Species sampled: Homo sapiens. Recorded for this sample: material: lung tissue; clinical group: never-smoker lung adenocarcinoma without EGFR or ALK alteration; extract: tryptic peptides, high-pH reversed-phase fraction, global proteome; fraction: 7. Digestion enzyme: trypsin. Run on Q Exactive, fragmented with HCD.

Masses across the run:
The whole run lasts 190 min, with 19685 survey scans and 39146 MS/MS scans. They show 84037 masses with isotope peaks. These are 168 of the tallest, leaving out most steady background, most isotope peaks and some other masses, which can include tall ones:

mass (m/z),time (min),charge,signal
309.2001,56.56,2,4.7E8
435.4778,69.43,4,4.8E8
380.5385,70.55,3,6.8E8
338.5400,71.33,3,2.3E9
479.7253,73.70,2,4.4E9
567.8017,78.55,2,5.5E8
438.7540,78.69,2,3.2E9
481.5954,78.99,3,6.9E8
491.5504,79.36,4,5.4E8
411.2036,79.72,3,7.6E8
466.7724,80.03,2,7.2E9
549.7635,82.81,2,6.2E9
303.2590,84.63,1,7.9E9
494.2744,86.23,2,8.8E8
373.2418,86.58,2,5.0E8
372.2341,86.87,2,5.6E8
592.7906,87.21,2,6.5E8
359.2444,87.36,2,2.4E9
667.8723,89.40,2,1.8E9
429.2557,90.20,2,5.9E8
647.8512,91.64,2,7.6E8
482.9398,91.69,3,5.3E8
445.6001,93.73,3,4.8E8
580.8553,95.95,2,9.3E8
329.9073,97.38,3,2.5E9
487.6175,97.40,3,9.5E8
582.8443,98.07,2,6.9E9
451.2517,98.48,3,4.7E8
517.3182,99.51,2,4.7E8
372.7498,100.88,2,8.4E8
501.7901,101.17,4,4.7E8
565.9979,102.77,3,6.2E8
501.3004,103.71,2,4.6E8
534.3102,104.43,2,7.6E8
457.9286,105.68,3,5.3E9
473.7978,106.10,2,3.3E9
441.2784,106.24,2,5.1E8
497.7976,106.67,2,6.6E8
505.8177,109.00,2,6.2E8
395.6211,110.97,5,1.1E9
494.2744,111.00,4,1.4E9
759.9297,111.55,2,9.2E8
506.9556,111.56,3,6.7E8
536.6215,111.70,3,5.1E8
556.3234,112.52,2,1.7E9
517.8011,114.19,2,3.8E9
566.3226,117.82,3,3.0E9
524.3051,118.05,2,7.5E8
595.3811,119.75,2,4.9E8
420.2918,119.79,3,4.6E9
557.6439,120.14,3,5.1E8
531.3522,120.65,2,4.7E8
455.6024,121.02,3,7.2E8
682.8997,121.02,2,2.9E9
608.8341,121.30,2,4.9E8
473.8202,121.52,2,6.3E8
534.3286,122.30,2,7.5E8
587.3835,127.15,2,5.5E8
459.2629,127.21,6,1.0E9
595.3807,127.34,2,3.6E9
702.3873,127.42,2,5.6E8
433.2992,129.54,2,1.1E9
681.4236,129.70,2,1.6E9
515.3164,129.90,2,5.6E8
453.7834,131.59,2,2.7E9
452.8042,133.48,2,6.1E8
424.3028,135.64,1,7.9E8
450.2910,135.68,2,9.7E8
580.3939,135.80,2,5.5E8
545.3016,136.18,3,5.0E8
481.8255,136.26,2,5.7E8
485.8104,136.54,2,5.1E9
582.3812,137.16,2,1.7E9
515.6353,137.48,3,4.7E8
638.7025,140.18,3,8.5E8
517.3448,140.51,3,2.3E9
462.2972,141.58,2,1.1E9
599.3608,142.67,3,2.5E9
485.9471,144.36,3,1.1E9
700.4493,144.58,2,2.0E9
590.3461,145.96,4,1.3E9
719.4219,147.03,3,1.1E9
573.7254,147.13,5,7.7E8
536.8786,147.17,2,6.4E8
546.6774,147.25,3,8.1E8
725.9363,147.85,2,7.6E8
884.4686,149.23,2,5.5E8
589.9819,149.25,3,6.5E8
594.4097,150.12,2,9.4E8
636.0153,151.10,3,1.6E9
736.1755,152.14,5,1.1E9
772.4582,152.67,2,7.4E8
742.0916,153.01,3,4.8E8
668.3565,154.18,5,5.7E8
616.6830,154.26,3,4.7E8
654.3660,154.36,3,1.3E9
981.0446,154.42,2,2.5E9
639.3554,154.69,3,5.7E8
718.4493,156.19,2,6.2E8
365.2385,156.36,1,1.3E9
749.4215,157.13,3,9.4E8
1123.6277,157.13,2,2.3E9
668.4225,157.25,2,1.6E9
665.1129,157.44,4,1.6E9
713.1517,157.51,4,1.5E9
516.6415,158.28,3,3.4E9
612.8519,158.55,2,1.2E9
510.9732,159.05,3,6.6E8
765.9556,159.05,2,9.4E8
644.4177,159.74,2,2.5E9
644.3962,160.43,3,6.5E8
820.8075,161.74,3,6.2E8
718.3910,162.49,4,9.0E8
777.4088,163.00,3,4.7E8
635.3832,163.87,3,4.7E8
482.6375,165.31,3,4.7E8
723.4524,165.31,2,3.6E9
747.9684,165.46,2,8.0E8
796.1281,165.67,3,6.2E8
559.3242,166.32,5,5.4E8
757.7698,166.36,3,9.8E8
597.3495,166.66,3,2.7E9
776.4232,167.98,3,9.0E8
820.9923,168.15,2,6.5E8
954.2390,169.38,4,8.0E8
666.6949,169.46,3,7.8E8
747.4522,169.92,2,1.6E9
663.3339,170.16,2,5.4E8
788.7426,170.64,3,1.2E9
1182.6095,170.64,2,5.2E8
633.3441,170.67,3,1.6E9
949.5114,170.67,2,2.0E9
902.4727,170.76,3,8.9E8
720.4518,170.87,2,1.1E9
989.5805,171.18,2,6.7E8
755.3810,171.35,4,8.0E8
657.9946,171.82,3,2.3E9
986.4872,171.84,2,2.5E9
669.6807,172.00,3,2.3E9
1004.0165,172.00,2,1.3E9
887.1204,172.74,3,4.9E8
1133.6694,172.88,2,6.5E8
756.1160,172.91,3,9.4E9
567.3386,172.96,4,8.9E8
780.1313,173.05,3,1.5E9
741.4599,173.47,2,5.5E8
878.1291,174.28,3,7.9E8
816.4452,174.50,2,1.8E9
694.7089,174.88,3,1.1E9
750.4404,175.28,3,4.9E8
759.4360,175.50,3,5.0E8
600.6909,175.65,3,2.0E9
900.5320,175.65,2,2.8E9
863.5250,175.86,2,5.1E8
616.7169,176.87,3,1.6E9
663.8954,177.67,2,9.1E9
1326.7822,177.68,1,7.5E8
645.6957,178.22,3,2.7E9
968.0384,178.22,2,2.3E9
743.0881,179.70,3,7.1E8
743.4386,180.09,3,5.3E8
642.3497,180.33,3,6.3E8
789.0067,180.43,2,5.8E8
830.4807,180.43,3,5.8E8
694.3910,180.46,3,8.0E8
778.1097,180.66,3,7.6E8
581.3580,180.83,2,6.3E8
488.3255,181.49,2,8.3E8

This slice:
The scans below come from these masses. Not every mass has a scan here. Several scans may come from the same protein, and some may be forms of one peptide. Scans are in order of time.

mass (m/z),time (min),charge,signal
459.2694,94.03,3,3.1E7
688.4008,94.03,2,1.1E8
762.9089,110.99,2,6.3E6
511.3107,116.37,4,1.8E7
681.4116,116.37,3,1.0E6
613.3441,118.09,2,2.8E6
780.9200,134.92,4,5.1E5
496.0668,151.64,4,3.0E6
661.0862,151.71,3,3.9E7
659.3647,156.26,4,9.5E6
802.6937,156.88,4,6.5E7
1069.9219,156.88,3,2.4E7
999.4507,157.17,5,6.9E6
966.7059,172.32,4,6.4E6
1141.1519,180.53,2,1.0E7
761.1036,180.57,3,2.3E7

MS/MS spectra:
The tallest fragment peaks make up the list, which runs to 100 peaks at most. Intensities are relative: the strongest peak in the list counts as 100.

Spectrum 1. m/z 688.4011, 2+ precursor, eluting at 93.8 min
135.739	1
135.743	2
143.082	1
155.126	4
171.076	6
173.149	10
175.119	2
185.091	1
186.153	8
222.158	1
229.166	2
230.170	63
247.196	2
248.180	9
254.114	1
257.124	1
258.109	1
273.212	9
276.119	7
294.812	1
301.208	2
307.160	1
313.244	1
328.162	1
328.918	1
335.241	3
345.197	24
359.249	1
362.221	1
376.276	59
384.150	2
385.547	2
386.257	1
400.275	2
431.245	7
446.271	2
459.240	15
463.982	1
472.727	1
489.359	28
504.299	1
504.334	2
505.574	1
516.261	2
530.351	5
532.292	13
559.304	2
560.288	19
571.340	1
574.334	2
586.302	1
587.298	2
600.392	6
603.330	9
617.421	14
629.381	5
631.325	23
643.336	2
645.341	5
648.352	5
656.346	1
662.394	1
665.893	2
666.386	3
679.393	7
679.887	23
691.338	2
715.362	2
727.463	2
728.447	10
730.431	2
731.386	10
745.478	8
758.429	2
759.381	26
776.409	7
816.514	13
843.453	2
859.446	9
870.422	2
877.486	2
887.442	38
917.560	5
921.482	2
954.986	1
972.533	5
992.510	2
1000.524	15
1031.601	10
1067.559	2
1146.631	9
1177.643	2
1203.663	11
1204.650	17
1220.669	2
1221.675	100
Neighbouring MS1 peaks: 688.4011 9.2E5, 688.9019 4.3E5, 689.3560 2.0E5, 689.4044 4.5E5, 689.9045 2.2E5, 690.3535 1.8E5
Call: [TMT6plex]-DNTAQQIK[TMT6plex]
Estimated confidence: very high
From: Serpin B3 (SERPINB3, P29508)
Explained peaks:
cleaved tag 230.170
QQ internal 257.124
AQQ internal 328.162
b1 345.197
y1-NH3 359.249
y1 376.276
a2 431.245
b2 459.240
y2 489.359
a3 532.292
b3 560.288
y3-NH3 600.392
a4 603.330
y3 617.421
b4 631.325
parent-H2O 2+ 679.393
parent-NH3 2+ 679.887
y4-H2O 727.463
y4-NH3 728.447
a5 731.386
y4 745.478
b5 759.381
y5 816.514
a6 859.446
b6-NH3 870.422
b6 887.442
y6 917.560
a7 972.533
b7 1000.524
y7 1031.601

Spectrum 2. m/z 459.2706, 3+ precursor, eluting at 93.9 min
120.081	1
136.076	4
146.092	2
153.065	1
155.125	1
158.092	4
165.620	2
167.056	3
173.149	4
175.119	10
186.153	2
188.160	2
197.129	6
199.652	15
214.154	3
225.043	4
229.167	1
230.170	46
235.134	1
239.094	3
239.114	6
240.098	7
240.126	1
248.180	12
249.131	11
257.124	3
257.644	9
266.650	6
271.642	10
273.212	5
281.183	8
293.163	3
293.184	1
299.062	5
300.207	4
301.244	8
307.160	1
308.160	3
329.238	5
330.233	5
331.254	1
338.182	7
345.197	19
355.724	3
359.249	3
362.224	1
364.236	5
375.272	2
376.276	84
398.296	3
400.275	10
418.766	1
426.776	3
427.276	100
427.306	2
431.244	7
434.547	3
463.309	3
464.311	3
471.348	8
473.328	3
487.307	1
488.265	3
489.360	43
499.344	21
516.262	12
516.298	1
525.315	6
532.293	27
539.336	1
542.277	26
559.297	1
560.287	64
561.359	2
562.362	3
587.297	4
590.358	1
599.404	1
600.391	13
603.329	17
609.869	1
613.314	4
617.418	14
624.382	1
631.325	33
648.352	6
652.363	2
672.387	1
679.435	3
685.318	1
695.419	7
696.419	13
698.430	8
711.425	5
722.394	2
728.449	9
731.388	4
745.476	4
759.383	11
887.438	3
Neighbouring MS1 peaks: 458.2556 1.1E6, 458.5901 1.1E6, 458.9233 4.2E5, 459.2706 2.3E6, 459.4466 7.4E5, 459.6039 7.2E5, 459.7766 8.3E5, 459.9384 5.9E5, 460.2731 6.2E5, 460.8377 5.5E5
The same neutral mass as scan 1, in a different charge state and at about the same time. Recurring here: scan 1's b3, b4, b5, b6, y1, y2, y3 and y4.
Call: [TMT6plex]-DNTAQQIK[TMT6plex]
Estimated confidence: very high
From: Serpin B3 (SERPINB3, P29508)
Explained peaks:
cleaved tag 230.170
QQ internal 257.124
b1 345.197
y1-NH3 359.249
y1 376.276
a2 431.244
y2-H2O 471.348
y2 489.360
a3 532.293
b3-H2O 542.277
b3 560.287
y3-H2O 599.404
y3-NH3 600.391
a4 603.329
b4-H2O 613.314
y3 617.418
b4 631.325
y4-NH3 728.449
a5 731.388
y4 745.476
b5 759.383
b6 887.438

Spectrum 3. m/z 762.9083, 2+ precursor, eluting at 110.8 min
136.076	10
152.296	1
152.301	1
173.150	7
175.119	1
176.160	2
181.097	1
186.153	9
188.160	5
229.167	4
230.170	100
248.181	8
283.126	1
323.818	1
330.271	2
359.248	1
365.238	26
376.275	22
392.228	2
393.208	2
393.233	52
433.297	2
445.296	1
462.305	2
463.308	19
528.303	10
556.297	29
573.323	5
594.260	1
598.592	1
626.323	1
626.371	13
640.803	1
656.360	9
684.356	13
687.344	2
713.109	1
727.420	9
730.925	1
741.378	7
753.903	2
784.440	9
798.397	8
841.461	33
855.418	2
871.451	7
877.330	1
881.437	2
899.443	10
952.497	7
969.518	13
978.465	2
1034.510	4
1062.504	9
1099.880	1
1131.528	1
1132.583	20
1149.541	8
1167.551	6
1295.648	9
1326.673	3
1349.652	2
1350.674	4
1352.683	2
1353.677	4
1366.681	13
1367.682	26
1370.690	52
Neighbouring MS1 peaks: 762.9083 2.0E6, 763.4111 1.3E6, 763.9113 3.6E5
Call: [TMT6plex]-YYQGGTYSK[TMT6plex]
Estimated confidence: very high
From: Fibrinogen gamma chain (FGG, P02679)
Explained peaks:
immonium Y 136.076
cleaved tag 230.170
y1-NH3 359.248
a1 365.238
y1 376.275
b1 393.233
y2-H2O 445.296
y2 463.308
a2 528.303
b2 556.297
y3 626.371
a3 656.360
b3 684.356
y4 727.420
b4 741.378
parent-H2O 2+ 753.903
y5 784.440
b5 798.397
y6 841.461
a6 871.451
b6-H2O 881.437
b6 899.443
y7-NH3 952.497
y7 969.518
a7 1034.510
b7 1062.504
b8-H2O 1131.528
y8 1132.583
b8 1149.541

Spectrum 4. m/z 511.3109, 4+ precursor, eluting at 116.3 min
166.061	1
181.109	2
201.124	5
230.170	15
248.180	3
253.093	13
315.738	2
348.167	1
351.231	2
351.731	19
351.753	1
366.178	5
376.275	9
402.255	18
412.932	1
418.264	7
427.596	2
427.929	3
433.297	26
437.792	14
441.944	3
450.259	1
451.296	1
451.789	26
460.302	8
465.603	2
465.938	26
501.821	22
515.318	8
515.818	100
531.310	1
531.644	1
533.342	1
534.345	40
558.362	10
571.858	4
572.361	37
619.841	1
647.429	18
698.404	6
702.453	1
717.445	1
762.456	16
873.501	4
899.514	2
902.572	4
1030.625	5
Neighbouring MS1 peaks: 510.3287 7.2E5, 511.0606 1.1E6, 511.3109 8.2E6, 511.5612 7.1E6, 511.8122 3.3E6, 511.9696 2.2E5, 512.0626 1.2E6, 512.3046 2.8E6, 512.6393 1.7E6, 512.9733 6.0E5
Call: [TMT6plex]-K[TMT6plex]DTVQIHDITGK[TMT6plex]
Estimated confidence: very high
From: Fibrinogen gamma chain (FGG, P02679)
Explained peaks:
TV internal 201.124
cleaved tag 230.170
HD internal 253.093
b2 2+ 351.731
IHD internal 366.178
y1 376.275
b3 2+ 402.255
b7 3+ 427.596
b7 3+ iso1 427.929
y2 433.297
y6 2+ 450.259
b4 2+ 451.789
b8 3+ 465.938
b5 2+ 515.818
y3 534.345
b6 2+ 572.361
y4 647.429
b8 2+ 698.404
b2 702.453
y5 762.456
y6 899.514
b4 902.572
b5 1030.625

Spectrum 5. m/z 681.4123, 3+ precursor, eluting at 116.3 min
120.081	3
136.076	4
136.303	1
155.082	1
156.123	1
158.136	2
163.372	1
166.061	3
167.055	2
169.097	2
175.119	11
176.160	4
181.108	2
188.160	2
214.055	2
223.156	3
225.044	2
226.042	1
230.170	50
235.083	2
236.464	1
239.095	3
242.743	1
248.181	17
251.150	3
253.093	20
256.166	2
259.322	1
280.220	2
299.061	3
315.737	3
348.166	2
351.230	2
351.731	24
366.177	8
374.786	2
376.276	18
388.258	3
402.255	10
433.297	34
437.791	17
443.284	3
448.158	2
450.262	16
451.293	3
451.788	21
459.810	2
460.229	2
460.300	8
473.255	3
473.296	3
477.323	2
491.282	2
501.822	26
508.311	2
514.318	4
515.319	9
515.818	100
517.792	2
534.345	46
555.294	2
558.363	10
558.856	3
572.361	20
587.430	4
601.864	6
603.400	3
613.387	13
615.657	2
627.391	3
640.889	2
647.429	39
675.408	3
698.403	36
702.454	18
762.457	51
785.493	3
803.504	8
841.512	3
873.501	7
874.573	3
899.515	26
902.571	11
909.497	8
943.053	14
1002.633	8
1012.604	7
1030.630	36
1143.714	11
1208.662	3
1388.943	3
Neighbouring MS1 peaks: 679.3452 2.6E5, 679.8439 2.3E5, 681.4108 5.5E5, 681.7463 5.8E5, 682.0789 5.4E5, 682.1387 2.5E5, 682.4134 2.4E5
The same neutral mass as scan 4, at another charge and at about the same time. Recurring here: that scan's b8 2+, y1, y2, y3, y4, y5, y6 and y6 2+.
Call: [TMT6plex]-K[TMT6plex]DTVQIHDITGK[TMT6plex]
Estimated confidence: very high
From: Fibrinogen gamma chain (FGG, P02679)
Explained peaks:
IH-CO internal 223.156
cleaved tag 230.170
IH internal 251.150
HD internal 253.093
b2 2+ 351.731
IHD internal 366.177
y1 376.276
b3 2+ 402.255
y2 433.297
y6 2+ 450.262
b4 2+ 451.788
b5 2+ 515.818
y3 534.345
b6 2+ 572.361
b1 587.430
b7 2+ 640.889
y4 647.429
parent-H2O 3+ 675.408
b8 2+ 698.403
b2 702.454
y5 762.457
b3-H2O 785.493
b3 803.504
a4 874.573
y6 899.515
b4 902.571
a5 1002.633
y7 1012.604
b5 1030.630
b6 1143.714

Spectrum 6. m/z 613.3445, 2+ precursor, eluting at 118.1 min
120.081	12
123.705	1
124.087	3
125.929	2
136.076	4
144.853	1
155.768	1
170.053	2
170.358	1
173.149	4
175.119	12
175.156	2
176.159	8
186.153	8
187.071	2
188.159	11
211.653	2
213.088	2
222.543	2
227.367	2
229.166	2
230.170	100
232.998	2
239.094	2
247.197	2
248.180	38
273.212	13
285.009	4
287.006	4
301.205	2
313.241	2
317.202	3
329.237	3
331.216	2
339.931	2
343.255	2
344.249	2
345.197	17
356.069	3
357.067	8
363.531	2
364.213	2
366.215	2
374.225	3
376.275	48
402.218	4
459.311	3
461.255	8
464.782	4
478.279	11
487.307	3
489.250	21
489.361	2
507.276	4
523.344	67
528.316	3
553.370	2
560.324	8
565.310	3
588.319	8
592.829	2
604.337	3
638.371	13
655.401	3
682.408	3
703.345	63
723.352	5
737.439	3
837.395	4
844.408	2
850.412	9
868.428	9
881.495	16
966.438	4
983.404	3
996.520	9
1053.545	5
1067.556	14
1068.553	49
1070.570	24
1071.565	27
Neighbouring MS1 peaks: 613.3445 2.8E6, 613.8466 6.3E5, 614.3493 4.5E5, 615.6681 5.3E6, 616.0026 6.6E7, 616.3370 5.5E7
Call: [TMT6plex]-DGSVDFK[TMT6plex]
Estimated confidence: very high
From: Fibrinogen gamma chain (FGG, P02679)
Explained peaks:
immonium F 120.081
cleaved tag 230.170
a1 317.202
b1 345.197
a2 374.225
y1 376.275
b2 402.218
a3 461.255
b3 489.250
y2 523.344
a4 560.324
b4 588.319
parent-H2O 2+ 604.337
y3 638.371
b5 703.345
y4 737.439
b6 850.412
y6 881.495

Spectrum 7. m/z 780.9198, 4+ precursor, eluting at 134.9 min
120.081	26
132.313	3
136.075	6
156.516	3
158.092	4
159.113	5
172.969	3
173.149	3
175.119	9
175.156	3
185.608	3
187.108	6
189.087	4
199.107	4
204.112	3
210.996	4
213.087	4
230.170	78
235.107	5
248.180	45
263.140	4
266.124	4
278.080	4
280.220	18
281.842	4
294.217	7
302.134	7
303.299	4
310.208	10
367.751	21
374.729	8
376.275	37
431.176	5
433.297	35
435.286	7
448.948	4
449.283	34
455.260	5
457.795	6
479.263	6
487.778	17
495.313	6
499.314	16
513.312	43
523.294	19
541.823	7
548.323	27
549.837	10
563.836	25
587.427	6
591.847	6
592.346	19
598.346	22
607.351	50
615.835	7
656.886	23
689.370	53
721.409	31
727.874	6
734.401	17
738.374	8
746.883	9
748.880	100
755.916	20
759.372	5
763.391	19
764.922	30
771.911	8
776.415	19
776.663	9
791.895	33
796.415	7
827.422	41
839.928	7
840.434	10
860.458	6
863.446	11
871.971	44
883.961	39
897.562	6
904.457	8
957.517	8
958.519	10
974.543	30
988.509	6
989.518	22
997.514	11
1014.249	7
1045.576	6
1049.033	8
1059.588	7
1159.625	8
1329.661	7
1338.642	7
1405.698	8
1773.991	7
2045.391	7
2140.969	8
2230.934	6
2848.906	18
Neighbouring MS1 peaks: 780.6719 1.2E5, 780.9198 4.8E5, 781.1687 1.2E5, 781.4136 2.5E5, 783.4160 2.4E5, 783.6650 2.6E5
Call: [TMT6plex]-K[TMT6plex]FYQTSVESVDFANAPEESRK[TMT6plex] picked at isotope +1
Estimated confidence: very high
From: Serpin B3 (SERPINB3, P29508)
Explained peaks:
immonium F 120.081
immonium Y 136.075
SV-CO internal 159.113
SV internal 187.108
TS internal 189.087
cleaved tag 230.170
b1 2+ 294.217
SVD internal 302.134
y3 2+ 310.208
b2 2+ 367.751
y4 2+ 374.729
y1 376.275
ESVD internal 431.176
b3 2+ 449.283
y6-NH3 2+ 479.263
y6 2+ 487.778
b4 2+ 513.312
y7 2+ 523.294
b5 2+ 563.836
b1 587.427
b6-H2O 2+ 598.346
b6 2+ 607.351
y9 2+ 615.835
b7 2+ 656.886
y10 2+ 689.370
b8 2+ 721.409
y11-NH3 2+ 738.374
y11 2+ 746.883
b9-H2O 2+ 755.916
b9 2+ 764.922
parent-NH3 4+ 776.415
parent-NH3 4+ iso1 776.663
y12 2+ 796.415
y13 2+ 839.928
y13 2+ iso1 840.434
b11 2+ 871.971
b3 897.562
y14 2+ 904.457
y6-NH3 957.517
y6-NH3 iso1 958.519
y6 974.543
y7 1045.576
y8 1159.625

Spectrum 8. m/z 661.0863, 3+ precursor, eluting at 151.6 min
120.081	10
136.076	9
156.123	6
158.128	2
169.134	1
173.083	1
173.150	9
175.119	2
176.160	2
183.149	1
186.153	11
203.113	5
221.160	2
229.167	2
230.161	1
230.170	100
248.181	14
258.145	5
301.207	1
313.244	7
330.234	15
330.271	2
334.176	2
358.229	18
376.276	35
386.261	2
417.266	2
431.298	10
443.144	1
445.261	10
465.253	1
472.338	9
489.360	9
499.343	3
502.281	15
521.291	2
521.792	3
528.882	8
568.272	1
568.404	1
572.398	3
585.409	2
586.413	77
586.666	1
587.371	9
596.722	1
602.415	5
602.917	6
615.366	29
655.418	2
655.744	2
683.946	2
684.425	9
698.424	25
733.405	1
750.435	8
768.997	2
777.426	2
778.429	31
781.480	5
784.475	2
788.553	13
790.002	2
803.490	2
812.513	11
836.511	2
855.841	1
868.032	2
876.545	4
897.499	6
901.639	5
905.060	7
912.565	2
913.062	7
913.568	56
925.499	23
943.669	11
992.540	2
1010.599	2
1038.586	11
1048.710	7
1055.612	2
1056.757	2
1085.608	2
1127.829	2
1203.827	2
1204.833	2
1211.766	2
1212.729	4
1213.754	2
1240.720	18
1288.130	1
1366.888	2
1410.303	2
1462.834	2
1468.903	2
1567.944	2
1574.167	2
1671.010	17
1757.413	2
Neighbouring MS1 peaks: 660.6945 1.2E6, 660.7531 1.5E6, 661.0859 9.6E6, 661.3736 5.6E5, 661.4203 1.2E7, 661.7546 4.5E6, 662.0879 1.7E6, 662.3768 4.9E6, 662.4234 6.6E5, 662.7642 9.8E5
Call: [TMT6plex]-QSGLYFIK[TMT6plex]PLK[TMT6plex]
Estimated confidence: very high
From: Fibrinogen gamma chain (FGG, P02679)
Explained peaks:
immonium F 120.081
immonium Y 136.076
cleaved tag 230.170
SGL internal 258.145
a1 330.234
GLY internal 334.176
b1 358.229
y1 376.276
a2 417.266
b2 445.261
y4 2+ 472.338
y2 489.360
b3 502.281
y5 2+ 528.882
y3-H2O 568.404
y3 586.413
a4 587.371
y6 2+ 602.415
y6 2+ iso1 602.917
b4 615.366
parent-NH3 3+ 655.418
y7 2+ 683.946
b8 2+ 698.424
a5 750.435
y9 2+ 768.997
b5 778.429
YFIK[TMT6plex] internal 781.480
b10 2+ 803.490
y10 2+ 812.513
a6 897.499
b6 925.499
y4 943.669
b7 1038.586
y5 1056.757
y6 1203.827
y6 iso1 1204.833
y7 1366.888

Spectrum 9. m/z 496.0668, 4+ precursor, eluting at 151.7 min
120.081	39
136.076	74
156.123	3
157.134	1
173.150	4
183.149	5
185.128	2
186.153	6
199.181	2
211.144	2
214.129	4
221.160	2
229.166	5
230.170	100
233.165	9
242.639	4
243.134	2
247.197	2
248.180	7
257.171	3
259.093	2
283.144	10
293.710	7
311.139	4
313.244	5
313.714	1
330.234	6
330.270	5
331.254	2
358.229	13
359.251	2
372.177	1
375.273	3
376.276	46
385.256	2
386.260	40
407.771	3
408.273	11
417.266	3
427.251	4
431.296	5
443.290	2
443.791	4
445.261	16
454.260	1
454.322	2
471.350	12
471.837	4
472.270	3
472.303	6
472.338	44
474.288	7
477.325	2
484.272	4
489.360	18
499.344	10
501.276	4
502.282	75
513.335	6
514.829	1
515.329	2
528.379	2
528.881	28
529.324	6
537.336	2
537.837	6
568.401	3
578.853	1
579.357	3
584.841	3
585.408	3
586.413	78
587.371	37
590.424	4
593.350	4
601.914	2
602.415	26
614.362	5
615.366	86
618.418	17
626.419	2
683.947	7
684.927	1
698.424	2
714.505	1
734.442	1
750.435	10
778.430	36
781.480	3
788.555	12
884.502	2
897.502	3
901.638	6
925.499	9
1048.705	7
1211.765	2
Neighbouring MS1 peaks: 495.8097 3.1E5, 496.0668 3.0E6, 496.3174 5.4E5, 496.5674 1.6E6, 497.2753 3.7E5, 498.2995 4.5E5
Same neutral mass as scan 8, at another charge and at about the same time. The peaks in common include that scan's b8 2+, y1, y2, y3, y4 2+, y5 2+, y6 2+ and y7 2+.
Call: [TMT6plex]-QSGLYFIK[TMT6plex]PLK[TMT6plex]
Estimated confidence: very high
From: Fibrinogen gamma chain (FGG, P02679)
Explained peaks:
immonium F 120.081
immonium Y 136.076
PL-CO internal 183.149
PL internal 211.144
cleaved tag 230.170
YF-CO internal 283.144
y3 2+ 293.710
YF internal 311.139
a1 330.234
b1 358.229
y1-NH3 359.251
y1 376.276
a2 417.266
b2-H2O 427.251
b2 445.261
y2-H2O 471.350
y4 2+ 472.338
a3 474.288
b3-H2O 484.272
y2 489.360
b3 502.282
y5 2+ 528.881
y3-H2O 568.401
y3 586.413
a4 587.371
y6 2+ 602.415
b4 615.366
FIK[TMT6plex] internal 618.418
y7 2+ 683.947
b8 2+ 698.424
a5 750.435
b5 778.430
YFIK[TMT6plex] internal 781.480
a6 897.502
b6 925.499

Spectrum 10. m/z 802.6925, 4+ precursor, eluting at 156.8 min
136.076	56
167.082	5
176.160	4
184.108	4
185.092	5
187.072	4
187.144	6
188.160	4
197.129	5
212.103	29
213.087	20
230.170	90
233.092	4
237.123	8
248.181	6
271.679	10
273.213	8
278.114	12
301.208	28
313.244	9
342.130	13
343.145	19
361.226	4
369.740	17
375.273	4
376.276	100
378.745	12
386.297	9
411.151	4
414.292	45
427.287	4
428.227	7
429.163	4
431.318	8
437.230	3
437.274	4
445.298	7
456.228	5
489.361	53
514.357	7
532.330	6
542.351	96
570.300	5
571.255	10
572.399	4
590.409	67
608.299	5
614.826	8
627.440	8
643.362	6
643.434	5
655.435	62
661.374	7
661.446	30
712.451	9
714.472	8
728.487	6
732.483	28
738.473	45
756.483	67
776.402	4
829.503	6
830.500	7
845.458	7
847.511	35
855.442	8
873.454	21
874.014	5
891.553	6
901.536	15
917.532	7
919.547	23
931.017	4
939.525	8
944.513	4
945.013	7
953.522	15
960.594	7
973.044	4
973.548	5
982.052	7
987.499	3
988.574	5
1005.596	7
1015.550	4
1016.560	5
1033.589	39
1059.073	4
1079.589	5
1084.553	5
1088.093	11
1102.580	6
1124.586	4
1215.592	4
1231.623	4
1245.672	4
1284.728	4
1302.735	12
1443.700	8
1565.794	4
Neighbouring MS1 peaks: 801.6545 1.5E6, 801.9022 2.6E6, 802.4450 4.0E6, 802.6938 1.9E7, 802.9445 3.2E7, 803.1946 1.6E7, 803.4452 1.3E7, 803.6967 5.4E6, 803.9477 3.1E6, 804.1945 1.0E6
Call: [TMT6plex]-AIQLTYNPDESSK[TMT6plex]PNMIDAATLK[TMT6plex]
Estimated confidence: very high
From: Fibrinogen gamma chain (FGG, P02679)
Explained peaks:
immonium Y 136.076
NP-CO internal 184.108
PD-CO internal 185.092
DA internal 187.072
NP internal 212.103
PD internal 213.087
cleaved tag 230.170
a1 273.213
YN internal 278.114
b1 301.208
PDE internal 342.130
PNM internal 343.145
y1 376.276
a2 386.297
b2 414.292
SK[TMT6plex]-H2O internal 427.287
PDES internal 429.163
SK[TMT6plex] internal 445.298
PNMI internal 456.228
y2 489.361
a3 514.357
SSK[TMT6plex] internal 532.330
b3 542.351
PNMID internal 571.255
y3-H2O 572.399
y3 590.409
a4 627.440
y10-NH3 2+ 643.362
y4-H2O 643.434
b4 655.435
ESSK[TMT6plex] internal 661.374
y4 661.446
y5-H2O 714.472
a5 728.487
y5 732.483
b5-H2O 738.473
b5 756.483
y6-H2O 829.503
y11 2+ 830.500
y6 847.511
PDESSK[TMT6plex] internal 873.454
y12 2+ 874.014
a6 891.553
b6-H2O 901.536
y13 2+ 917.532
b6 919.547
b13-H2O 2+ 944.513
b13-NH3 2+ 945.013
b13 2+ 953.522
y7 960.594
y14-H2O 2+ 973.044
y14-NH3 2+ 973.548
y14 2+ 982.052
a7 1005.596
b7-NH3 1016.560
b7 1033.589
b15 2+ 1059.073
y16 2+ 1088.093
b16 2+ 1124.586
b9 1245.672
y10-H2O 1284.728
y10 1302.735

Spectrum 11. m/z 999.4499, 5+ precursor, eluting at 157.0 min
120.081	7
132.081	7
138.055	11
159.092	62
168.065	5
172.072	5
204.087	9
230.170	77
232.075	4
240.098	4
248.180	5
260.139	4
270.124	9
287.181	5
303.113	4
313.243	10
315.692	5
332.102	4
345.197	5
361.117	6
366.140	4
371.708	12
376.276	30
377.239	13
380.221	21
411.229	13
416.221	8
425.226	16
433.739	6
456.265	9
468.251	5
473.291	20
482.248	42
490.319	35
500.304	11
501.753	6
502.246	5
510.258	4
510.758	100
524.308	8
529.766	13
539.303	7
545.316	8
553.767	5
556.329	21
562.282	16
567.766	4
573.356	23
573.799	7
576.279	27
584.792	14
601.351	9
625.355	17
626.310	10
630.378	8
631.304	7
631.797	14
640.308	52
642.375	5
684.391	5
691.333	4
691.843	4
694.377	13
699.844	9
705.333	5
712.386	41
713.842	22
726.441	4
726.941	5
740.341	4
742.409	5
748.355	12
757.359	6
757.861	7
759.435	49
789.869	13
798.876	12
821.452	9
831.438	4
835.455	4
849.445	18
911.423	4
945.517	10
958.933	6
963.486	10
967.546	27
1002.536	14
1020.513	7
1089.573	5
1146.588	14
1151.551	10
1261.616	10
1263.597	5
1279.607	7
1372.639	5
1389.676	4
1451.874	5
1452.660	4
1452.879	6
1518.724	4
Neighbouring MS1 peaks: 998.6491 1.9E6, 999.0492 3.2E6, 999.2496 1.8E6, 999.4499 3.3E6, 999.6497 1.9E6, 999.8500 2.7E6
Call: [TMT6plex]-FFTSHNGMQFSTWDNDNDK[TMT6plex]FEGNC[Carbamidomethyl]AEQDGSGWWM[Oxidation]NK[TMT6plex] picked at isotope +2
Estimated confidence: low
Other candidates: [TMT6plex]-FFTSHNGMQFSTW[Oxidation]DNDNDK[TMT6plex]FEGNC[Carbamidomethyl]AEQDGSGWWMNK[TMT6plex] picked at isotope +2, very low; [TMT6plex]-FFTSHNGMQFSTWDNDNDK[TMT6plex]FEGNC[Carbamidomethyl]AEQDGSGW[Oxidation]WMNK[TMT6plex] picked at isotope +2, very low; [TMT6plex]-FFTSHNGMQFSTWDNDNDK[TMT6plex]FEGNC[Carbamidomethyl]AEQDGSGWW[Oxidation]MNK[TMT6plex] picked at isotope +2, very low
The fragments leave the site open.
From: Fibrinogen gamma chain (FGG, P02679), if the peptide is right
Explained peaks for the first candidate:
immonium F 120.081
immonium W 159.092
NG internal 172.072
cleaved tag 230.170
C[Carbamidomethyl]A internal 232.075
NGM internal 303.113
GNC[Carbamidomethyl] internal 332.102
C[Carbamidomethyl]AE internal 361.117
y1 376.276
b1 377.239
b5-H2O 2+ 416.221
b5 2+ 425.226
y2-NH3 473.291
b6 2+ 482.248
y2 490.319
b7-H2O 2+ 501.753
b7-NH3 2+ 502.246
b7 2+ 510.758
b2 524.308
b8-NH3 2+ 567.766
y3-CH4SO 573.356
b8 2+ 576.279
b3 625.355
b9-H2O 2+ 631.304
b9-NH3 2+ 631.797
b9 2+ 640.308
a4 684.391
b4-H2O 694.377
b10-NH3 2+ 705.333
b4 712.386
b10 2+ 713.842
b11-H2O 2+ 748.355
b11 2+ 757.359
b11 2+ iso1 757.861
y4-CH4SO 759.435
b12-H2O 2+ 798.876
a5 821.452
b5-H2O 831.438
b5 849.445
y5-CH4SO 945.517
b6 963.486
y6-CH4SO 1002.536
b7 1020.513
y7-CH4SO 1089.573
y8-CH4SO 1146.588
b8 1151.551
y9-CH4SO 1261.616
b9 1279.607
y10-CH4SO 1389.676
y11-CH4SO 1518.724

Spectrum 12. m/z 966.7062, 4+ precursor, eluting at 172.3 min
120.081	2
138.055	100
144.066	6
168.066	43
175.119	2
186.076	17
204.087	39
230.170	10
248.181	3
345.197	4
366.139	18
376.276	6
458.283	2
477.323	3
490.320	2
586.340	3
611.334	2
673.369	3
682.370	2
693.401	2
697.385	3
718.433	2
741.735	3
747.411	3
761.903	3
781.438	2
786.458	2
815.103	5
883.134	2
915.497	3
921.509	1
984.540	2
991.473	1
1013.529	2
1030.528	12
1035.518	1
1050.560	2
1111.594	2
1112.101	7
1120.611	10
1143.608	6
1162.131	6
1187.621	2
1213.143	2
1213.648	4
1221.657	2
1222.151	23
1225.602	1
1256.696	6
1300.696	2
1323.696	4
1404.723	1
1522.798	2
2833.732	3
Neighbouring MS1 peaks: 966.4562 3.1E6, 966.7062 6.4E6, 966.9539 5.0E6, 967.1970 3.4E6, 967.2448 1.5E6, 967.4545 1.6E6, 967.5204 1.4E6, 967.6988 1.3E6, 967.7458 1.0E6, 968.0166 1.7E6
Call: no reliable match

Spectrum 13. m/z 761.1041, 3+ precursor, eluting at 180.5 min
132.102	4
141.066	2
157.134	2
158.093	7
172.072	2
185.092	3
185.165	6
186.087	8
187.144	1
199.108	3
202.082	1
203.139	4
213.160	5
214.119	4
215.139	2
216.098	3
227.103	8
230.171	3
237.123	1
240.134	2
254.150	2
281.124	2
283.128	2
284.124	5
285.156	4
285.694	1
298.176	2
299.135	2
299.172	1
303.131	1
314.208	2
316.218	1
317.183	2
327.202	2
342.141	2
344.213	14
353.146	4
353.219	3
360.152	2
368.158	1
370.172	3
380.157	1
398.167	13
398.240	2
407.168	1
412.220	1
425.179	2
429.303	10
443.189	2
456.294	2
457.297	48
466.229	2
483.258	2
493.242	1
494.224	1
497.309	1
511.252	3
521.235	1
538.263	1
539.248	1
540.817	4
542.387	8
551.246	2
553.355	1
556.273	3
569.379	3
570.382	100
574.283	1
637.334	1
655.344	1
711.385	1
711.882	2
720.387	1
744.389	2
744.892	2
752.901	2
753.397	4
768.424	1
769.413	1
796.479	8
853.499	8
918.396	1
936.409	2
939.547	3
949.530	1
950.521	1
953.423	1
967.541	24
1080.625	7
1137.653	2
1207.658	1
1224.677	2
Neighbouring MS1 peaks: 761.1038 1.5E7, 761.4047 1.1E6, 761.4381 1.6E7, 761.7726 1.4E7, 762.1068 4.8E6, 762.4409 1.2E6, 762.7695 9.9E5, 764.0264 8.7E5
Call: [TMT6plex]-NLIPEGNIGSNTTLVLVNAI
Estimated confidence: very high
From: Serpin B3 (SERPINB3, P29508)
Explained peaks:
y1 132.102
NA-CO internal 158.093
GN internal 172.072
LV-CO internal 185.165
NA internal 186.087
TL-CO internal 187.144
PE-CO internal 199.108
SN internal 202.082
y2 203.139
LV internal 213.160
VN internal 214.119
TL internal 215.139
NT internal 216.098
PE internal 227.103
cleaved tag 230.171
PEG internal 284.124
GNI internal 285.156
y3-H2O 299.172
SNT internal 303.131
TLV internal 314.208
a1 316.218
y3 317.183
LVN internal 327.202
b1 344.213
GSNT internal 360.152
PEGN internal 398.167
y4-H2O 398.240
a2 429.303
b2 457.297
PEGNI internal 511.252
a3 542.387
b3-NH3 553.355
b3 570.382
b5 796.479
b6 853.499
a7 939.547
b7-H2O 949.530
b7-NH3 950.521
b7 967.541
b8 1080.625
b9 1137.653
b10-NH3 1207.658
b10 1224.677

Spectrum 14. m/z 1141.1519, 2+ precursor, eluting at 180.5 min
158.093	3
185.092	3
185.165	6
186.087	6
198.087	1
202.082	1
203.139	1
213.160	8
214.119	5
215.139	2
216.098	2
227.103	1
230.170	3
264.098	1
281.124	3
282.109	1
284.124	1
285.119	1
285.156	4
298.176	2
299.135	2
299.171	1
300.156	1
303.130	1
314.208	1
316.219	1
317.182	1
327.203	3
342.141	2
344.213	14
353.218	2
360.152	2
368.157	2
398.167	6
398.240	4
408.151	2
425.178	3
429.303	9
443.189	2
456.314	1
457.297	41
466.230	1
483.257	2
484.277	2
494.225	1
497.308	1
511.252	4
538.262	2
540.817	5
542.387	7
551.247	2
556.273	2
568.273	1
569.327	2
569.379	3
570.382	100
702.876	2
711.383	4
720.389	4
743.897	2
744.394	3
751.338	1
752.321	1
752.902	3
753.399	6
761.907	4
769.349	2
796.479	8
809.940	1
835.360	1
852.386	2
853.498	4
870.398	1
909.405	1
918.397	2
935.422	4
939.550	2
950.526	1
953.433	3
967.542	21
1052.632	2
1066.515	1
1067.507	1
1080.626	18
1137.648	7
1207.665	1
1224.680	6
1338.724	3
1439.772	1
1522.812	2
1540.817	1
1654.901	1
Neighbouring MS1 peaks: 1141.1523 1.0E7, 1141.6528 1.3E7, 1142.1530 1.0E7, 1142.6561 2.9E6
The same neutral mass as scan 13, in a different charge state and at about the same time. Recurring here: scan 13's b5, b6, b7, b8, b9, b10, y2 and y3.
Call: [TMT6plex]-NLIPEGNIGSNTTLVLVNAI
Estimated confidence: very high
From: Serpin B3 (SERPINB3, P29508)
Explained peaks:
NA-CO internal 158.093
LV-CO internal 185.165
NA internal 186.087
NT-H2O internal 198.087
SN internal 202.082
y2 203.139
LV internal 213.160
VN internal 214.119
TL internal 215.139
NT internal 216.098
PE internal 227.103
cleaved tag 230.170
PEG internal 284.124
SNT-H2O internal 285.119
GNI internal 285.156
y3-H2O 299.171
y3-NH3 300.156
SNT internal 303.130
TLV internal 314.208
a1 316.219
y3 317.182
LVN internal 327.203
b1 344.213
GSNT internal 360.152
PEGN internal 398.167
y4-H2O 398.240
a2 429.303
b2 457.297
PEGNI internal 511.252
a3 542.387
PEGNIG internal 568.273
b3 570.382
b5 796.479
b6 853.498
a7 939.550
b7 967.542
a8 1052.632
b8 1080.626
b9 1137.648
b10 1224.680
b11 1338.724
b12 1439.772
b13-H2O 1522.812
b13 1540.817

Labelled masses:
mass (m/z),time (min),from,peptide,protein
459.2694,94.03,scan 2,[TMT6plex]-DNTAQQIK[TMT6plex],SERPINB3
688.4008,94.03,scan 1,[TMT6plex]-DNTAQQIK[TMT6plex],SERPINB3
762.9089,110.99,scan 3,[TMT6plex]-YYQGGTYSK[TMT6plex],FGG
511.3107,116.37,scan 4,[TMT6plex]-K[TMT6plex]DTVQIHDITGK[TMT6plex],FGG
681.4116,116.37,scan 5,[TMT6plex]-K[TMT6plex]DTVQIHDITGK[TMT6plex],FGG
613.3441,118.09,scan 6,[TMT6plex]-DGSVDFK[TMT6plex],FGG
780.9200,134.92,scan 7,[TMT6plex]-K[TMT6plex]FYQTSVESVDFANAPEESRK[TMT6plex] picked at isotope +1,SERPINB3
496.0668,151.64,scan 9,[TMT6plex]-QSGLYFIK[TMT6plex]PLK[TMT6plex],FGG
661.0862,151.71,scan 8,[TMT6plex]-QSGLYFIK[TMT6plex]PLK[TMT6plex],FGG
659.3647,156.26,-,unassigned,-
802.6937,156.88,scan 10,[TMT6plex]-AIQLTYNPDESSK[TMT6plex]PNMIDAATLK[TMT6plex],FGG
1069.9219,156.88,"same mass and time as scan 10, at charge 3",[TMT6plex]-AIQLTYNPDESSK[TMT6plex]PNMIDAATLK[TMT6plex],FGG
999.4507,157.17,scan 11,[TMT6plex]-FFTSHNGMQFSTWDNDNDK[TMT6plex]FEGNC[Carbamidomethyl]AEQDGSGWWM[Oxidation]NK[TMT6plex] picked at isotope +2 (uncertain),"FGG, if the peptide is right"
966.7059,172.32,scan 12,unassigned,-
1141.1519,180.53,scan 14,[TMT6plex]-NLIPEGNIGSNTTLVLVNAI,SERPINB3
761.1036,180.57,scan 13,[TMT6plex]-NLIPEGNIGSNTTLVLVNAI,SERPINB3

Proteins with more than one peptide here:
- Scans 1, 2, 7, 13 and 14: 3 peptides of Serpin B3 (SERPINB3, P29508). These scans cover residues 47-54, 125-145 and 161-180 of its 390 residues.
- Scans 3, 4, 5, 6, 8, 9 and 10: 5 peptides of Fibrinogen gamma chain (FGG, P02679). These scans cover residues 89-111, 166-177, 189-199, 225-231 and 374-382 of its 453 residues. Scan 11 may belong here too.